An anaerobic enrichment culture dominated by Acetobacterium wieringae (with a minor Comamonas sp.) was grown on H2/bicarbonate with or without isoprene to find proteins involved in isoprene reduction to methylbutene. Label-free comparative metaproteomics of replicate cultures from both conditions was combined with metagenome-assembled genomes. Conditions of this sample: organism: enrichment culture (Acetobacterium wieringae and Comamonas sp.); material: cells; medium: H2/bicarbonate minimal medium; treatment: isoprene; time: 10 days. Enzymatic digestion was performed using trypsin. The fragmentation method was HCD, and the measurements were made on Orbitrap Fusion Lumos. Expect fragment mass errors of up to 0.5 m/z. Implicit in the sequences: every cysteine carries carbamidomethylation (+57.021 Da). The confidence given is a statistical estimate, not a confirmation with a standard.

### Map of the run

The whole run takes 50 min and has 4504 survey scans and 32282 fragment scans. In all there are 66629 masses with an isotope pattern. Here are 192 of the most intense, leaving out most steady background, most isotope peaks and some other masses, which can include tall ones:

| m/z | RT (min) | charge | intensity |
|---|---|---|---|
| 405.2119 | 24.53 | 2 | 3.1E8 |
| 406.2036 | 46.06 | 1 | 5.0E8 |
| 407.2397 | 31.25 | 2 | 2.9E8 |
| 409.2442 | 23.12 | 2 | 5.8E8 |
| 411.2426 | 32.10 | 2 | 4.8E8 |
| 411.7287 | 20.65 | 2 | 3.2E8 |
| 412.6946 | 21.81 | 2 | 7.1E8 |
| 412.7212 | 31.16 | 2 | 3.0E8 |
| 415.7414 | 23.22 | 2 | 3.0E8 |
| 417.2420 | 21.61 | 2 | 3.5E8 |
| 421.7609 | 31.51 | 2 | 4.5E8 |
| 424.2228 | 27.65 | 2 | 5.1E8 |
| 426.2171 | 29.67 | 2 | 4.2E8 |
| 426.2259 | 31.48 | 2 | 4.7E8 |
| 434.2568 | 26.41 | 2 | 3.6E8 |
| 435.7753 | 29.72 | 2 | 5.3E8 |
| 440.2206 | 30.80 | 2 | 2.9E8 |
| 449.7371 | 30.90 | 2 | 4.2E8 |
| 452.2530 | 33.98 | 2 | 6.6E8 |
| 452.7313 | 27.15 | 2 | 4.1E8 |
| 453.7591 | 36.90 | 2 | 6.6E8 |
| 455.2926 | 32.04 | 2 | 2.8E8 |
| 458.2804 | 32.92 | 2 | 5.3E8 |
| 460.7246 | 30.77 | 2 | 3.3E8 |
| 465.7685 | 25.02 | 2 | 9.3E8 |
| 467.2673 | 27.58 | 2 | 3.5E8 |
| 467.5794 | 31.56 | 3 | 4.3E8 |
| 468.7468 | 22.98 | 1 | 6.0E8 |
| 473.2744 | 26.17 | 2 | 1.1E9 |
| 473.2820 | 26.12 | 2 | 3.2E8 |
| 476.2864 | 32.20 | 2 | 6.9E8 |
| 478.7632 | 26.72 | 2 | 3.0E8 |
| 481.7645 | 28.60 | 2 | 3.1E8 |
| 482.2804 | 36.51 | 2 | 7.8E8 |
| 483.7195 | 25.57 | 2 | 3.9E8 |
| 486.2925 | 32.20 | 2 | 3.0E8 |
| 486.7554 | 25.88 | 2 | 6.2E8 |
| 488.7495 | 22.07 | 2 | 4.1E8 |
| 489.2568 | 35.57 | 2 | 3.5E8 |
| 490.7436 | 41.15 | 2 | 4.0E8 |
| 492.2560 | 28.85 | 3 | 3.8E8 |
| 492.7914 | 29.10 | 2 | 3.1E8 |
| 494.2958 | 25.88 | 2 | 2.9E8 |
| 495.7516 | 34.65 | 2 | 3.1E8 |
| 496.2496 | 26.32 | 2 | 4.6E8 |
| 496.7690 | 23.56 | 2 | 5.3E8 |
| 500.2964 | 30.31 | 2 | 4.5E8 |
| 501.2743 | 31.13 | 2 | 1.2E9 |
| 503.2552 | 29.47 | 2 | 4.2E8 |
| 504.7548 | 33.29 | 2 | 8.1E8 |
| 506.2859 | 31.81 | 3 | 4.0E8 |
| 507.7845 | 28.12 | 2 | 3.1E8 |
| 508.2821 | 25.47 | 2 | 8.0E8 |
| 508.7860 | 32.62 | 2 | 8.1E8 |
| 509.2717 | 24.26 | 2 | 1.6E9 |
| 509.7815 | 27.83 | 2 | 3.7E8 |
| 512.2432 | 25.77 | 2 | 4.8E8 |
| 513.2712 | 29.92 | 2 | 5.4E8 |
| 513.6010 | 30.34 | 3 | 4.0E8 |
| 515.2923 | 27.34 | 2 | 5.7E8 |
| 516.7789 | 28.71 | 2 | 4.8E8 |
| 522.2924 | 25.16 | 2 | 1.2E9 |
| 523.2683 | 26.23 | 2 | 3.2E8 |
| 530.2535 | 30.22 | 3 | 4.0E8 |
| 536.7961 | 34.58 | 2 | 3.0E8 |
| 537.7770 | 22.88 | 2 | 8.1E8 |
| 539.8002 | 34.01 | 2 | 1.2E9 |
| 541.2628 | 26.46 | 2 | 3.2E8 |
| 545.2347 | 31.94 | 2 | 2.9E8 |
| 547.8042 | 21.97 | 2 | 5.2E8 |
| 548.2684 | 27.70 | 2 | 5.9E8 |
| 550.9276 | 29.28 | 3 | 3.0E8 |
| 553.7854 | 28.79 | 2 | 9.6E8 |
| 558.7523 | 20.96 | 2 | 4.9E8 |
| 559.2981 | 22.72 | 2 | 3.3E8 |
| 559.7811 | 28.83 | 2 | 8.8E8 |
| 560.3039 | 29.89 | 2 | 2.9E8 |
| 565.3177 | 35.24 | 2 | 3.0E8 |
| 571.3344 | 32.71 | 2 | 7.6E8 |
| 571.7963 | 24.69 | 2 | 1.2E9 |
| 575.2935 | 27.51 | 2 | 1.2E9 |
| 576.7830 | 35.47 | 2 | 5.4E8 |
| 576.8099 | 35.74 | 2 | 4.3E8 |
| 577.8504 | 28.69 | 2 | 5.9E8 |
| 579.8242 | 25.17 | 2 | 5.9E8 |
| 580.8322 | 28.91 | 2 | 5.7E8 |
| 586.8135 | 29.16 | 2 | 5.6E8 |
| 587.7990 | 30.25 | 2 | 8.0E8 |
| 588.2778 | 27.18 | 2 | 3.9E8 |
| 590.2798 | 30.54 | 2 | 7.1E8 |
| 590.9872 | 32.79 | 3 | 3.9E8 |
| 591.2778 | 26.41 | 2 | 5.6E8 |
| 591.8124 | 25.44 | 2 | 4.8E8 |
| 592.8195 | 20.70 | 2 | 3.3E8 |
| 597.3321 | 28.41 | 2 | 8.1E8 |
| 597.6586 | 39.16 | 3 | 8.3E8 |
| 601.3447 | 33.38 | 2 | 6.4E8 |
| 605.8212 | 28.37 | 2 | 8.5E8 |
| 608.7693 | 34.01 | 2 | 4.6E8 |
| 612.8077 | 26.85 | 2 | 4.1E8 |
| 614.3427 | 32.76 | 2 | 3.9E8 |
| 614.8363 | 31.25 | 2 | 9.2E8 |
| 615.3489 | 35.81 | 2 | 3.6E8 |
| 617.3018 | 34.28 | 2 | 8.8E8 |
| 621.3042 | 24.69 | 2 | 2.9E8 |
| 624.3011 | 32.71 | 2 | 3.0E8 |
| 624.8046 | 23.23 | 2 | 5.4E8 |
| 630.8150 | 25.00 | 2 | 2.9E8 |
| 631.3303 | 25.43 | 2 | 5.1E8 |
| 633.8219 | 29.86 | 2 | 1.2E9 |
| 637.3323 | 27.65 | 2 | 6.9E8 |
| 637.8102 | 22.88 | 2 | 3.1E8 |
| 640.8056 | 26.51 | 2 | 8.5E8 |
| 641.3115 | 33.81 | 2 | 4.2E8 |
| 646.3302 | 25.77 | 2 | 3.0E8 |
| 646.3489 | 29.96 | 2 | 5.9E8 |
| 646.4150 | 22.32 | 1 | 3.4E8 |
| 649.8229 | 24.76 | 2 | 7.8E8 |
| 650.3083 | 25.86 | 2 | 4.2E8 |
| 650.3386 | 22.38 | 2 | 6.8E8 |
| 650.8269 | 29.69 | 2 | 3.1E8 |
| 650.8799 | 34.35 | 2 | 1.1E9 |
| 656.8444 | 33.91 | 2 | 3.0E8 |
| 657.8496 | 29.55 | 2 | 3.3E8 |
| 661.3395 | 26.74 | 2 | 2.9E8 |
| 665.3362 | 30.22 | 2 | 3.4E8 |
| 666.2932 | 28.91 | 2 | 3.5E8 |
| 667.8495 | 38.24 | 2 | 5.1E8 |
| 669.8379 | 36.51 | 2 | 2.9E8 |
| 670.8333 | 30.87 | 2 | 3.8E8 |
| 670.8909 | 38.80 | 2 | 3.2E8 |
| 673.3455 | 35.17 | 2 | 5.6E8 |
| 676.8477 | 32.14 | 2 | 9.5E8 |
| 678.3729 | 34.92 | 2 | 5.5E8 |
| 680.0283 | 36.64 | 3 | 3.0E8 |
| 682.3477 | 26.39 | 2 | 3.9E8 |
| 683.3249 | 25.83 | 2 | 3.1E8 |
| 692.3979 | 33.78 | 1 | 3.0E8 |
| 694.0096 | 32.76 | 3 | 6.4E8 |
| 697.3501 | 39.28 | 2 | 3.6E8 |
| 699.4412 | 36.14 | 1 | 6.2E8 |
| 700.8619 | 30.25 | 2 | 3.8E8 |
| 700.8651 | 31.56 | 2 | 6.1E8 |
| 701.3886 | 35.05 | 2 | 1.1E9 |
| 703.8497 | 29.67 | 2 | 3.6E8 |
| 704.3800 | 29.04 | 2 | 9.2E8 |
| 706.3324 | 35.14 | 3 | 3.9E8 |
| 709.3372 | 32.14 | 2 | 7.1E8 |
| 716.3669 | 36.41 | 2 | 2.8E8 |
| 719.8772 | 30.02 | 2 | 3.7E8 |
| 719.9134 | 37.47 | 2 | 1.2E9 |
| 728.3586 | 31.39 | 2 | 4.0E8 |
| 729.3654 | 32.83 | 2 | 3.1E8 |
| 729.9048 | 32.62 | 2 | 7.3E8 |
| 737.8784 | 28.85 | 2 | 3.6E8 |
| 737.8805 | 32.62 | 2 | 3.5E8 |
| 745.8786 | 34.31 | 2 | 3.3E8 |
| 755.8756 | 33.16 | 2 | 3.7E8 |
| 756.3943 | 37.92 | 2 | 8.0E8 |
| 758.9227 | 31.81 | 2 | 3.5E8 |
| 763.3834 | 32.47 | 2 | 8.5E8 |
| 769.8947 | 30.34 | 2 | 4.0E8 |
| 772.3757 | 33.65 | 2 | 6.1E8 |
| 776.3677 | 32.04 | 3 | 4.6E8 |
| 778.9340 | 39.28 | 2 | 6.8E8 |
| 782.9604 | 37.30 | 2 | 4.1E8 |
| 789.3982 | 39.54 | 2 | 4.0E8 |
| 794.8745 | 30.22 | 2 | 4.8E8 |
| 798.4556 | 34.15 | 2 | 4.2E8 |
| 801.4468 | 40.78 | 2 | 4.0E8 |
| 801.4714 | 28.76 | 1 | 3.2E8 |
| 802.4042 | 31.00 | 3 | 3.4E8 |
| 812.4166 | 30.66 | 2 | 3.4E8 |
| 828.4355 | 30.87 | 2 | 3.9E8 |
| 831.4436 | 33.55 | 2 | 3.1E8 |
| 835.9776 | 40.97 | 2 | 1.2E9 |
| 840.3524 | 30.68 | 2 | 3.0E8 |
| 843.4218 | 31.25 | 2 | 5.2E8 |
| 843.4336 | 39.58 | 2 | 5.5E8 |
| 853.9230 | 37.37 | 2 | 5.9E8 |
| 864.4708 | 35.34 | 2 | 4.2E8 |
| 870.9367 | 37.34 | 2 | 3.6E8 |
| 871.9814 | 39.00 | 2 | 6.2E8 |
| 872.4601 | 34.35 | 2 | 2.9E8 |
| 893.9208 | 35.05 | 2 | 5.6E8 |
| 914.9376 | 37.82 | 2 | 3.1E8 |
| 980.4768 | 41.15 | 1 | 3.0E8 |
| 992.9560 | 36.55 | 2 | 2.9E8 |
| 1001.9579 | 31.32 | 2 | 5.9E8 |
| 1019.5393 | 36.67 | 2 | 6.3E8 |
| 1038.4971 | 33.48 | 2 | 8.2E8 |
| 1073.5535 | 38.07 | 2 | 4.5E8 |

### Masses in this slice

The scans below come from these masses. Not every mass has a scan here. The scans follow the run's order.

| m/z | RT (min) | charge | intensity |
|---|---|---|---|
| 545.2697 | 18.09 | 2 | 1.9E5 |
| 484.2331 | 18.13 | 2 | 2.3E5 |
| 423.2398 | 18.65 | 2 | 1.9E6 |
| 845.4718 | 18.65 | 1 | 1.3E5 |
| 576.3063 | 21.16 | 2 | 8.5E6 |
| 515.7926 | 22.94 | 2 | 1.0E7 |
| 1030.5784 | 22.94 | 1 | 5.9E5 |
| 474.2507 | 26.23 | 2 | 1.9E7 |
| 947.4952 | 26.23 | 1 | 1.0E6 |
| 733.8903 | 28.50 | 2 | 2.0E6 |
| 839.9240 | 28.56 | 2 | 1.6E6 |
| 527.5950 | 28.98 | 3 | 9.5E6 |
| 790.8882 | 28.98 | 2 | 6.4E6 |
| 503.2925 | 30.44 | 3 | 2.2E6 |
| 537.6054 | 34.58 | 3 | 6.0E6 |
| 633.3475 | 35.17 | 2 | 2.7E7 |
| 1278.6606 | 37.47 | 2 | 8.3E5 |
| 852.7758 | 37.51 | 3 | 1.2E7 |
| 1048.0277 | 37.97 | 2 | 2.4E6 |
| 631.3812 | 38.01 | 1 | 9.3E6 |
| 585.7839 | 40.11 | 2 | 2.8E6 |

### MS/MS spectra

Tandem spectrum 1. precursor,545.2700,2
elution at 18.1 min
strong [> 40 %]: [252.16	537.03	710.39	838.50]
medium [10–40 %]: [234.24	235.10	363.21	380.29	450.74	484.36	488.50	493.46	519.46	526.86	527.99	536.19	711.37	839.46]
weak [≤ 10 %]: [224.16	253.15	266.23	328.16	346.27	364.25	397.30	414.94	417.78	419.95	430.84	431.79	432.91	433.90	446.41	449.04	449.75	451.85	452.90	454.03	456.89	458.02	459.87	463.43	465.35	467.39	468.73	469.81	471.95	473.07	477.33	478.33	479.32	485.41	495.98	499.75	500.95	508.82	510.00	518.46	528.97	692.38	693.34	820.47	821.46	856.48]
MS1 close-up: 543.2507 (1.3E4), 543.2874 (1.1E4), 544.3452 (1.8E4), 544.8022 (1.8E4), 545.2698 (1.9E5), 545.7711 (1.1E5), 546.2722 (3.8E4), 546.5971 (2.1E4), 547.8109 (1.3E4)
Assignments: 234.24: y2; 397.30: y3; 484.36: y4; 710.39: y6; 838.50: y7; 488.50: y8++; 252.16: b2; 380.29: b3; 477.33: b4; 856.48: b7; 692.38: y6-H2O; 820.47: y7-H2O; 235.10: b2-NH3; 363.21: b3-NH3; 224.16: a2; 536.19: prec-H2O++; 364.25: b3-NH3 iso1; 485.41: y4 iso1; 711.37: y6 iso1
Proposed peptide: NHKPESYSK
Conf.: 0.99

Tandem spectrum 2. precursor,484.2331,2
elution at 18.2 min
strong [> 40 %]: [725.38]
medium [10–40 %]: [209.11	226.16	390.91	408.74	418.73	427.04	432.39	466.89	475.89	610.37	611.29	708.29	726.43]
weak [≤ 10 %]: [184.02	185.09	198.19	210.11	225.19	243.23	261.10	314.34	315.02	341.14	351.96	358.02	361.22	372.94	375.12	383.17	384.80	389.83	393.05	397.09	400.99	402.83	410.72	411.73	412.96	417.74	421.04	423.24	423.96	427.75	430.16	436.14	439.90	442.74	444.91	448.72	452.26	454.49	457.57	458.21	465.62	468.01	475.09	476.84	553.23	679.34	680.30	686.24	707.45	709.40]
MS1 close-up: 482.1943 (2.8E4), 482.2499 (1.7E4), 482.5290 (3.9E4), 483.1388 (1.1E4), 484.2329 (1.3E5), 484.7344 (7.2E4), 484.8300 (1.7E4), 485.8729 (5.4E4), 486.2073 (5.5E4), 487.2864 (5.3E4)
Assignments: 452.26: y3; 553.23: y4; 610.37: y5; 725.38: y6; 243.23: b2; 679.34: b6; 708.29: y6-NH3; 225.19: b2-H2O; 226.16: b2-NH3; 341.14: b3-NH3; 611.29: y5 iso1; 709.40: y6-NH3 iso1; 726.43: y6 iso1
Proposed peptide: NKN(deam)GTYNR
Conf.: 0.99

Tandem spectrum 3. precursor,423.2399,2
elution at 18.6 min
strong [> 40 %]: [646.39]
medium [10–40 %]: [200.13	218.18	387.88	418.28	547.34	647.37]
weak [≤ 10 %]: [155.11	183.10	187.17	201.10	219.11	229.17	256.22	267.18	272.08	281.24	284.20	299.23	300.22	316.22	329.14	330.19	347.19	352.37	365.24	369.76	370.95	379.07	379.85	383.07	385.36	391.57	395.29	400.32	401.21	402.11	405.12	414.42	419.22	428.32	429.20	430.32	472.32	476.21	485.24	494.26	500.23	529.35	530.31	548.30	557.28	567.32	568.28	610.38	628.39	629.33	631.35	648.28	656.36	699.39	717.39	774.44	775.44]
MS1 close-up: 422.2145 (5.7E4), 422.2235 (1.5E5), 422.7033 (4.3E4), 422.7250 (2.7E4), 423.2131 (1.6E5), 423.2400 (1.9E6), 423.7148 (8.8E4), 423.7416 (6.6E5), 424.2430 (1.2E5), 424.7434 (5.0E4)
Assignments: 218.18: y2; 347.19: y3; 418.28: y4; 547.34: y5; 646.39: y6; 774.44: y7; 387.88: y7++; 200.13: b2; 299.23: b3; 428.32: b4; 699.39: b7; 401.21: y4-NH3; 529.35: y5-H2O; 183.10: b2-NH3; 281.24: b3-H2O; 610.38: b6-H2O; 402.11: y4-NH3 iso1; 419.22: y4 iso1; 548.30: y5 iso1; 647.37: y6 iso1
Proposed peptide: AKVEAEAK
Conf.: 0.99

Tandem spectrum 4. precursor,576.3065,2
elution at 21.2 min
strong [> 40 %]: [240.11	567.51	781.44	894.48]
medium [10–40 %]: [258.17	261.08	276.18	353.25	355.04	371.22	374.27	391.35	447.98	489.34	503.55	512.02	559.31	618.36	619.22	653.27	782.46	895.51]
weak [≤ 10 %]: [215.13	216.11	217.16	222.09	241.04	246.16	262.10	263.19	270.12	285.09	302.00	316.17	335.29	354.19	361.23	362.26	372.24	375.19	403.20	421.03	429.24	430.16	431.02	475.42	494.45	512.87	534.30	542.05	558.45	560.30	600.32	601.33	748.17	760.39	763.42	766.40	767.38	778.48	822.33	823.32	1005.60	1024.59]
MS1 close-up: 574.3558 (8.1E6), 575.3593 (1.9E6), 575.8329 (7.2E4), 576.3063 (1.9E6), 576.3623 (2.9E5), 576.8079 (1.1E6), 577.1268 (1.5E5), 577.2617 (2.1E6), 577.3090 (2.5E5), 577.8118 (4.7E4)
Assignments: 374.27: y3; 489.34: y4; 618.36: y5; 781.44: y6; 391.35: y6++; 894.48: y7; 447.98: y7++; 512.02: y8++; 258.17: b2; 371.22: b3; 534.30: b4; 778.48: b6; 600.32: y5-H2O; 601.33: y5-NH3; 763.42: y6-H2O; 240.11: b2-H2O; 353.25: b3-H2O; 760.39: b6-H2O; 567.51: prec-H2O++; 372.24: b3 iso1; 375.19: y3 iso1; 619.22: y5 iso1; 782.46: y6 iso1; 895.51: y7 iso1
Proposed peptide: EKIYEDARK
Conf.: 0.99

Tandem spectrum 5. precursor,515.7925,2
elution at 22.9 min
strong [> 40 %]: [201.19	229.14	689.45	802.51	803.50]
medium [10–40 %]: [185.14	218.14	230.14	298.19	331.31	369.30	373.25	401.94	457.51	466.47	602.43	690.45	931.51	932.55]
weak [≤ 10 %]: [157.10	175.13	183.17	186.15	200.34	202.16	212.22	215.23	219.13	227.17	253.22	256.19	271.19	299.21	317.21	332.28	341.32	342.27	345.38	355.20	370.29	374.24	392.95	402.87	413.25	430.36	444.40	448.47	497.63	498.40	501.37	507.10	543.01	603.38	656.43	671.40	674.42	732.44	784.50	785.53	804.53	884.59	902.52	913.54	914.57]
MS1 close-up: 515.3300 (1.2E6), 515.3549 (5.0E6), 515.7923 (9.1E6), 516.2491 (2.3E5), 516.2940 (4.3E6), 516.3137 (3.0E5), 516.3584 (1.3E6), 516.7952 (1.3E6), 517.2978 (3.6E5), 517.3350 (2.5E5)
Assignments: 373.25: y3; 501.37: y4; 602.43: y5; 689.45: y6; 802.51: y7; 401.94: y7++; 931.51: y8; 466.47: y8++; 229.14: b2; 342.27: b3; 884.59: b8; 355.20: y3-H2O; 671.40: y6-H2O; 784.50: y7-H2O; 913.54: y8-H2O; 457.51: y8-H2O++; 369.30: b7-H2O++; 201.19: a2; 374.24: y3 iso1; 603.38: y5 iso1; 690.45: y6 iso1; 803.50: y7 iso1; 932.55: y8 iso1
Proposed peptide: VELSTKPEK
Conf.: 0.99

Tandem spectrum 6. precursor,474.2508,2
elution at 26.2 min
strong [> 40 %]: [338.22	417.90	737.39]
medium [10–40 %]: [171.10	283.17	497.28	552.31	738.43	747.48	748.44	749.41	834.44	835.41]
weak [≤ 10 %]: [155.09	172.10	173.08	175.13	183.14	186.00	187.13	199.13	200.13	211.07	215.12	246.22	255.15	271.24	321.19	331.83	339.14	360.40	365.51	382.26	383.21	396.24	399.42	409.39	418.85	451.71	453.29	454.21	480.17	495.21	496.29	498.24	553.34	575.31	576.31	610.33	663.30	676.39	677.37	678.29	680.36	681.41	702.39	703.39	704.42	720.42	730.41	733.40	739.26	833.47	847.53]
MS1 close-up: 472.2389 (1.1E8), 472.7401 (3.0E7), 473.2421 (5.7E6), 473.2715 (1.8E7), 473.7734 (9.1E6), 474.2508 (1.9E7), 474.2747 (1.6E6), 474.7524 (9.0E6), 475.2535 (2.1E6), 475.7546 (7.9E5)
Assignments: 175.13: y1; 338.22: y2; 453.29: y3; 552.31: y4; 680.36: y5; 737.39: y6; 834.44: y7; 417.90: y7++; 211.07: b2; 396.24: b4; 610.33: b6; 663.30: y5-NH3; 720.42: y6-NH3; 183.14: a2; 454.21: y3 iso1; 553.34: y4 iso1; 738.43: y6 iso1; 835.41: y7 iso1
Proposed peptide: IPGQVDYR
Conf.: 0.98

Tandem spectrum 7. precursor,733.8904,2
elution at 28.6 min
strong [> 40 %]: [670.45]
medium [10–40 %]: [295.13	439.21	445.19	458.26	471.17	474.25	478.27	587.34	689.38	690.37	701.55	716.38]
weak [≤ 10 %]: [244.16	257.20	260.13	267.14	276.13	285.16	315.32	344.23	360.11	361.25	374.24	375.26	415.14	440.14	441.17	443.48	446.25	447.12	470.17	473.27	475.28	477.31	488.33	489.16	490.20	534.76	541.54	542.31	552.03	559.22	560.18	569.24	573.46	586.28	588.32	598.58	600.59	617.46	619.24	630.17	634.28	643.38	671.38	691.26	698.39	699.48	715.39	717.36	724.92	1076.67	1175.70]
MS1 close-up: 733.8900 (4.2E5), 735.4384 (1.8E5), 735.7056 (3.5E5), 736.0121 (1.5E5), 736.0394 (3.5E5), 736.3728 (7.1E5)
Assignments: none
Proposed peptide: unassigned

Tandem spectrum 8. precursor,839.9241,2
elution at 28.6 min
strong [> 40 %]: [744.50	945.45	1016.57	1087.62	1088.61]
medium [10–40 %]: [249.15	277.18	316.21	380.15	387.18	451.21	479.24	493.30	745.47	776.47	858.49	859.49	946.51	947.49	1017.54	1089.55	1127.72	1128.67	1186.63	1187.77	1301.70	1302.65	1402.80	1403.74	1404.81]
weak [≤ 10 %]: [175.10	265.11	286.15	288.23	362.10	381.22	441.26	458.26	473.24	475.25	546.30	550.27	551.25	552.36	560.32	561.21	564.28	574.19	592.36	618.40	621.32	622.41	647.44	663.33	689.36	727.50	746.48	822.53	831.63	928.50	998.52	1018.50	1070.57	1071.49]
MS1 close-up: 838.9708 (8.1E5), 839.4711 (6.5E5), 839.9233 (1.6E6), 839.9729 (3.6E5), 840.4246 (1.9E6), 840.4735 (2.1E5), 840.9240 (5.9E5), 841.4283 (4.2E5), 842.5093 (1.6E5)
Assignments: 175.10: y1; 288.23: y2; 473.24: y4; 560.32: y5; 647.44: y6; 744.50: y7; 858.49: y8; 945.45: y9; 1016.57: y10; 1087.62: y11; 1186.63: y12; 1301.70: y13; 1402.80: y14; 277.18: b2; 493.30: b4; 592.36: b5; 663.33: b6; 727.50: y7-NH3; 928.50: y9-NH3; 998.52: y10-H2O; 1070.57: y11-NH3; 475.25: b4-H2O; 574.19: b5-H2O; 249.15: a2; 564.28: a5; 745.47: y7 iso1; 859.49: y8 iso1; 946.51: y9 iso1; 1017.54: y10 iso1; 1071.49: y11-NH3 iso1; 1088.61: y11 iso1; 1187.77: y12 iso1; 1302.65: y13 iso1; 1403.74: y14 iso1
Proposed peptide: IYTDVAASNPSSGQLR
Conf.: 0.99

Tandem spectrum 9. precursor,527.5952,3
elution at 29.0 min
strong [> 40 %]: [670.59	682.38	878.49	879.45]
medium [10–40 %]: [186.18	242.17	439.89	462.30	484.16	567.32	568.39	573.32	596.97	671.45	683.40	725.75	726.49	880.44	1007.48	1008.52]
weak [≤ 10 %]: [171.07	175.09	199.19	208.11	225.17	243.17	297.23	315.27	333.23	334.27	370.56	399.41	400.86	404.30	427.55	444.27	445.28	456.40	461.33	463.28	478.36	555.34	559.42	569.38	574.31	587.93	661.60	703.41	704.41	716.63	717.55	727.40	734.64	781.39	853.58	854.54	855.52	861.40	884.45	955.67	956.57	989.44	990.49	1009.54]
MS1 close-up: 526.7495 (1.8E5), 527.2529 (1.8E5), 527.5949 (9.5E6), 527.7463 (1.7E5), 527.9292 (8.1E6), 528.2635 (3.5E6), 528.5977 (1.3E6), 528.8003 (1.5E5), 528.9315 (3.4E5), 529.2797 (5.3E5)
Assignments: 175.09: y1; 404.30: y3; 567.32: y4; 682.38: y5; 781.39: y6; 878.49: y7; 439.89: y7++; 1007.48: y8; 596.97: y10++; 670.59: y11++; 734.64: y12++; 242.17: b2; 703.41: b6; 400.86: b7++; 861.40: y7-NH3; 989.44: y8-H2O; 225.17: b2-NH3; 683.40: y5 iso1; 879.45: y7 iso1; 1008.52: y8 iso1
Proposed peptide: LQFGKEPVDYNDR
Conf.: 0.99

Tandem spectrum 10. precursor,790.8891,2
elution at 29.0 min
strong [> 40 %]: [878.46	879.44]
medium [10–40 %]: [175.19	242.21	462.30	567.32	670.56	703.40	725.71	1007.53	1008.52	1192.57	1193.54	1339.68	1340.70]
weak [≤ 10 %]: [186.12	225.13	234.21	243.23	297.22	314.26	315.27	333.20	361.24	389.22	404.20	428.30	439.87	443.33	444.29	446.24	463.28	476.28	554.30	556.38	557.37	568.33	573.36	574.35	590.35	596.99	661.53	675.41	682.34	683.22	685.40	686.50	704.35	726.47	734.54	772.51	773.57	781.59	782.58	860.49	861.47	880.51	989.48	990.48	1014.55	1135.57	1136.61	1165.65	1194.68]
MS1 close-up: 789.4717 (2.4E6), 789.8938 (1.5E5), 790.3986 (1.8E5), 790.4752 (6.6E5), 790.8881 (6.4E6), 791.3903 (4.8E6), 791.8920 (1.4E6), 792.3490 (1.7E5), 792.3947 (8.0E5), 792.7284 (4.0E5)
Same neutral mass as scan 9, at another charge and at about the same time. The peaks in common include scan 9's y4, y5, y7, y7++, y8, y10++, y11++ and y12++.
Assignments: 175.19: y1; 404.20: y3; 567.32: y4; 682.34: y5; 878.46: y7; 439.87: y7++; 1007.53: y8; 1135.57: y9; 1192.57: y10; 596.99: y10++; 1339.68: y11; 670.56: y11++; 734.54: y12++; 242.21: b2; 389.22: b3; 446.24: b4; 574.35: b5; 703.40: b6; 1014.55: b9; 860.49: y7-H2O; 861.47: y7-NH3; 989.48: y8-H2O; 225.13: b2-NH3; 428.30: b4-H2O; 556.38: b5-H2O; 685.40: b6-H2O; 361.24: a3; 675.41: a6; 772.51: a7; 683.22: y5 iso1; 704.35: b6 iso1; 879.44: y7 iso1; 1008.52: y8 iso1; 1136.61: y9 iso1; 1193.54: y10 iso1; 1340.70: y11 iso1
Proposed peptide: LQFGKEPVDYNDR
Conf.: 0.99

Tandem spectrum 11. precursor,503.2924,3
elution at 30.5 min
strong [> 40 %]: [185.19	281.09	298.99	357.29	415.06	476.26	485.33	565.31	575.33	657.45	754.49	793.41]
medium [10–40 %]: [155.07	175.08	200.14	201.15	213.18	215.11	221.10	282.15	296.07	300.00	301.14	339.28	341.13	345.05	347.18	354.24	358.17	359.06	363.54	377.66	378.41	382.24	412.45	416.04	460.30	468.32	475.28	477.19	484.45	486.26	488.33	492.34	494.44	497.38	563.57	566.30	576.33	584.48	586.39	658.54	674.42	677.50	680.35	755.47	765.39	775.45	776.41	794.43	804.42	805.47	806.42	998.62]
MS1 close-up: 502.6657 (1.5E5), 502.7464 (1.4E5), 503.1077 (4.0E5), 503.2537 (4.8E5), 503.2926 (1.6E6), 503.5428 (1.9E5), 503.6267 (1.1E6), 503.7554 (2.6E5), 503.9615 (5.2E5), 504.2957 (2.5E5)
Assignments: 357.29: y3; 485.33: y4; 586.39: y5; 657.45: y6; 998.62: y9; 677.50: y12++; 155.07: b2; 382.24: b4; 339.28: y3-H2O; 468.32: y4-NH3; 492.34: b5-H2O; 354.24: a4; 377.66: y7++ or b7++; 754.49: y7 or b7; 497.38: prec-H2O+++; 358.17: y3 iso1; 658.54: y6 iso1
Proposed peptide: GPNIKPFPATQPLK
Conf.: 0.99

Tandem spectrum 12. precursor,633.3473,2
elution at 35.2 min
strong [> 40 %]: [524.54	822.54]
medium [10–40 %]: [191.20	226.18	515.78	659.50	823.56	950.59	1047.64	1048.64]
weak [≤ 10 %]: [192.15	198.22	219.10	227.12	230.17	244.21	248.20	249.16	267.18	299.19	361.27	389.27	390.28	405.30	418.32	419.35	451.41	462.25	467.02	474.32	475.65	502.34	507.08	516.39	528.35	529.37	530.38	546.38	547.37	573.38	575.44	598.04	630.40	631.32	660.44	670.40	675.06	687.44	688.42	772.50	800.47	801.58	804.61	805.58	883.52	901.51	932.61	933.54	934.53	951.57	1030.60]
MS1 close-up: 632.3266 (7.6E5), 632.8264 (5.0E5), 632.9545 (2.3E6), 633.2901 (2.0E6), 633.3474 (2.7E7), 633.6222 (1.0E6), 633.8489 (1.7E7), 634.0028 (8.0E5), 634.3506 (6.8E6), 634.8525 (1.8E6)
Assignments: 248.20: y2; 418.32: y4; 546.38: y5; 659.50: y6; 822.54: y7; 950.59: y8; 1047.64: y9; 524.54: y9++; 598.04: y10++; 219.10: b2; 528.35: y5-H2O; 529.37: y5-NH3; 933.54: y8-NH3; 191.20: a2; 419.35: y4 iso1; 530.38: y5-NH3 iso1; 547.37: y5 iso1; 660.44: y6 iso1; 823.56: y7 iso1; 934.53: y8-NH3 iso1; 951.57: y8 iso1; 1048.64: y9 iso1
Proposed peptide: AFPQYIQGLTK
Conf.: 0.99

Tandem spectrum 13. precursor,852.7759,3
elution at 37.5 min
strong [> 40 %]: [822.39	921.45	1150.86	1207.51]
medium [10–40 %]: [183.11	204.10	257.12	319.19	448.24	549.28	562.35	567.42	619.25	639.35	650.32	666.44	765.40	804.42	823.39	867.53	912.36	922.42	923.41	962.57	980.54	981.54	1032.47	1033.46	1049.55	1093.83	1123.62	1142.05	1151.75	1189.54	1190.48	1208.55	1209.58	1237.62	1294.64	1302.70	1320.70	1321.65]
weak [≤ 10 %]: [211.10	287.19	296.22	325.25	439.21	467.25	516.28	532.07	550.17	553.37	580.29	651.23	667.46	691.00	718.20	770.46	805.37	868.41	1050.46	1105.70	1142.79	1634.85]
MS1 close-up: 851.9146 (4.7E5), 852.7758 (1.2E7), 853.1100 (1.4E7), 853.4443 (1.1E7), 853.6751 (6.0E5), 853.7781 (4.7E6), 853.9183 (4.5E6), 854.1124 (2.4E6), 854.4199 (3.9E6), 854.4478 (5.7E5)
Assignments: 204.10: y2; 319.19: y3; 448.24: y4; 549.28: y5; 650.32: y6; 765.40: y7; 822.39: y8; 921.45: y9; 1049.55: y10; 1207.51: y12; 1320.70: y13; 1634.85: y16; 867.53: y17++; 1150.86: y22++; 257.12: b3; 467.25: b5; 580.29: b6; 1123.62: b11; 619.25: b12++; 1032.47: y10-NH3; 516.28: y10-H2O++; 1189.54: y12-H2O; 1105.70: b11-H2O; 666.44: b13-H2O++; 439.21: a5; 562.35: b6-H2O or b11++; 651.23: y6 iso1; 823.39: y8 iso1; 922.42: y9 iso1; 1033.46: y10-NH3 iso1; 1050.46: y10 iso1; 1190.48: y12-H2O iso1; 1208.55: y12 iso1; 1321.65: y13 iso1
Proposed peptide: GAQPIIDKVNSILGTQVGDTTEDGK
Conf.: 0.99

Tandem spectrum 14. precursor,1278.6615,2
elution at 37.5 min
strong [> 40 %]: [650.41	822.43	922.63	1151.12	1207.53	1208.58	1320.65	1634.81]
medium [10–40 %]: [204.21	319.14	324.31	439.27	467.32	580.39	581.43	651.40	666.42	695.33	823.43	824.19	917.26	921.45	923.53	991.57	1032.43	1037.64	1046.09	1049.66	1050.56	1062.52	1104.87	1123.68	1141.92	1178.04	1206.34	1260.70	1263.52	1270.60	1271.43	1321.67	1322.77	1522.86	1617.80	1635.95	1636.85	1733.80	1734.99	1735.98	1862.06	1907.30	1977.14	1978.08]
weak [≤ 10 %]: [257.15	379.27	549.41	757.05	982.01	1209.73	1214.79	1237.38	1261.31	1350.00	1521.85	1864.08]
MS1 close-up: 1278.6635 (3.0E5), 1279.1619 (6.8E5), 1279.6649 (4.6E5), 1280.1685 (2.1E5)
Same neutral mass as scan 13, at another charge and at about the same time. Recurring here: scan 13's y5, y6, y8, y9, y10, y12, y13 and y16.
Assignments: 204.21: y2; 319.14: y3; 549.41: y5; 650.41: y6; 822.43: y8; 921.45: y9; 1049.66: y10; 1207.53: y12; 1320.65: y13; 1634.81: y16; 1733.80: y17; 1862.06: y18; 1977.14: y19; 1214.79: y23++; 257.15: b3; 467.32: b5; 580.39: b6; 695.33: b7; 922.63: b9; 1123.68: b11; 1350.00: b13; 1907.30: b19; 1032.43: y10-NH3; 439.27: a5; 1617.80: y16-NH3 or b16-H2O; 1270.60: prec-NH3++; 651.40: y6 iso1; 923.53: b9 iso1; 1050.56: y10 iso1; 1208.58: y12 iso1; 1321.67: y13 iso1; 1978.08: y19 iso1
Proposed peptide: GAQPIIDKVNSILGTQVGDTTEDGK
Conf.: 0.99

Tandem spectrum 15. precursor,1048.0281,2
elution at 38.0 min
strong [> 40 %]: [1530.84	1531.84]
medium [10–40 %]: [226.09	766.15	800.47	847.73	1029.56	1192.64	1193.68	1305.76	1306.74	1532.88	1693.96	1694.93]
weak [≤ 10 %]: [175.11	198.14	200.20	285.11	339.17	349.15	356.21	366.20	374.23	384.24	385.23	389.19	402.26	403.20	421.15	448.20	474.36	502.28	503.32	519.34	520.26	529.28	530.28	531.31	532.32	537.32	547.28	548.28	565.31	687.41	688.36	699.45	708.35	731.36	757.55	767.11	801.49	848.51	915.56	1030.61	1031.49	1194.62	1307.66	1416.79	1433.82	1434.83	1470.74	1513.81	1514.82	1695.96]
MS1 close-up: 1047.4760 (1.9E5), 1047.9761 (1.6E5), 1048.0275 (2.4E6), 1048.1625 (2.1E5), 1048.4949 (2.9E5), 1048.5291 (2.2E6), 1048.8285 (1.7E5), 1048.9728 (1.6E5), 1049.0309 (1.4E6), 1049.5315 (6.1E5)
Assignments: 175.11: y1; 531.31: y4; 687.41: y6; 800.47: y7; 915.56: y8; 1029.56: y9; 1192.64: y10; 1305.76: y11; 1433.82: y12; 1530.84: y13; 766.15: y13++; 1693.96: y14; 847.73: y14++; 402.26: b5; 565.31: b6; 1416.79: y12-NH3; 1513.81: y13-NH3; 198.14: b3-H2O; 285.11: b4-H2O; 384.24: b5-H2O; 547.28: b6-H2O; 374.23: a5; 537.32: a6; 688.36: y6 iso1; 801.49: y7 iso1; 1030.61: y9 iso1; 1193.68: y10 iso1; 1306.74: y11 iso1; 1434.83: y12 iso1; 1514.82: y13-NH3 iso1; 1531.84: y13 iso1; 1694.93: y14 iso1
Proposed peptide: GTGSVYPQLYNDLGVNLER
Conf.: 0.99

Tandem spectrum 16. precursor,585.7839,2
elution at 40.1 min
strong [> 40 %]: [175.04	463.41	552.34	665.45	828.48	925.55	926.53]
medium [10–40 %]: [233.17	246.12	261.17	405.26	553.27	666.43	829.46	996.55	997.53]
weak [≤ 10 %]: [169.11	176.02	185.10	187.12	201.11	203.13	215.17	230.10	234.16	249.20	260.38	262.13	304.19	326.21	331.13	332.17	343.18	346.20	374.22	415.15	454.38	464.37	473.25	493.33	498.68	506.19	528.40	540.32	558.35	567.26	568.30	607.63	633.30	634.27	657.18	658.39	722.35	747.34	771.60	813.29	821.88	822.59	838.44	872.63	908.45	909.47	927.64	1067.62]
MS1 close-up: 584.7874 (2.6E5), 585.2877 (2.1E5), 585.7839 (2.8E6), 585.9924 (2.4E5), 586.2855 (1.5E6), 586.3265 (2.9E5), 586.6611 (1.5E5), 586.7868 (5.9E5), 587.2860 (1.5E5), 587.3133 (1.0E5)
Assignments: 304.19: y2; 405.26: y3; 552.34: y4; 665.45: y5; 828.48: y6; 925.55: y7; 463.41: y7++; 996.55: y8; 246.12: b2; 343.18: b3; 506.19: b4; 908.45: y7-NH3; 175.04: b1 or y1; 553.27: y4 iso1; 666.43: y5 iso1; 829.46: y6 iso1; 909.47: y7-NH3 iso1; 926.53: y7 iso1; 997.53: y8 iso1
Proposed peptide: (carb)-MAPYIFTER
Conf.: 0.85

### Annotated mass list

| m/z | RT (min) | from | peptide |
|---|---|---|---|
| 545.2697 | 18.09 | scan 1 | NHKPESYSK |
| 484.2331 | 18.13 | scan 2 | NKN(deam)GTYNR |
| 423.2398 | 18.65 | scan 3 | AKVEAEAK |
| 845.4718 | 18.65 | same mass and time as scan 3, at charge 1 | AKVEAEAK |
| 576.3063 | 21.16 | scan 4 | EKIYEDARK |
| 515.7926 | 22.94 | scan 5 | VELSTKPEK |
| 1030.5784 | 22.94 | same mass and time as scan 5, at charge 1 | VELSTKPEK |
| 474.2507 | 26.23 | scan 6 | IPGQVDYR |
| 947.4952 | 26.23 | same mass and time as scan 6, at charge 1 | IPGQVDYR |
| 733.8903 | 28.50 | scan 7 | no label |
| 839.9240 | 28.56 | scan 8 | IYTDVAASNPSSGQLR |
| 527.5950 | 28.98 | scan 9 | LQFGKEPVDYNDR |
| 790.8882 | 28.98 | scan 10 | LQFGKEPVDYNDR |
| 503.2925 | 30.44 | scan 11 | GPNIKPFPATQPLK |
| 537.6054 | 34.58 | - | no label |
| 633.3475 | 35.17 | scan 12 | AFPQYIQGLTK |
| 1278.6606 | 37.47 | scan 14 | GAQPIIDKVNSILGTQVGDTTEDGK |
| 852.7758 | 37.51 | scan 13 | GAQPIIDKVNSILGTQVGDTTEDGK |
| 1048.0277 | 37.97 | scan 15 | GTGSVYPQLYNDLGVNLER |
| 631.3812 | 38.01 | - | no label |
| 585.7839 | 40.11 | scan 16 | (carb)-MAPYIFTER |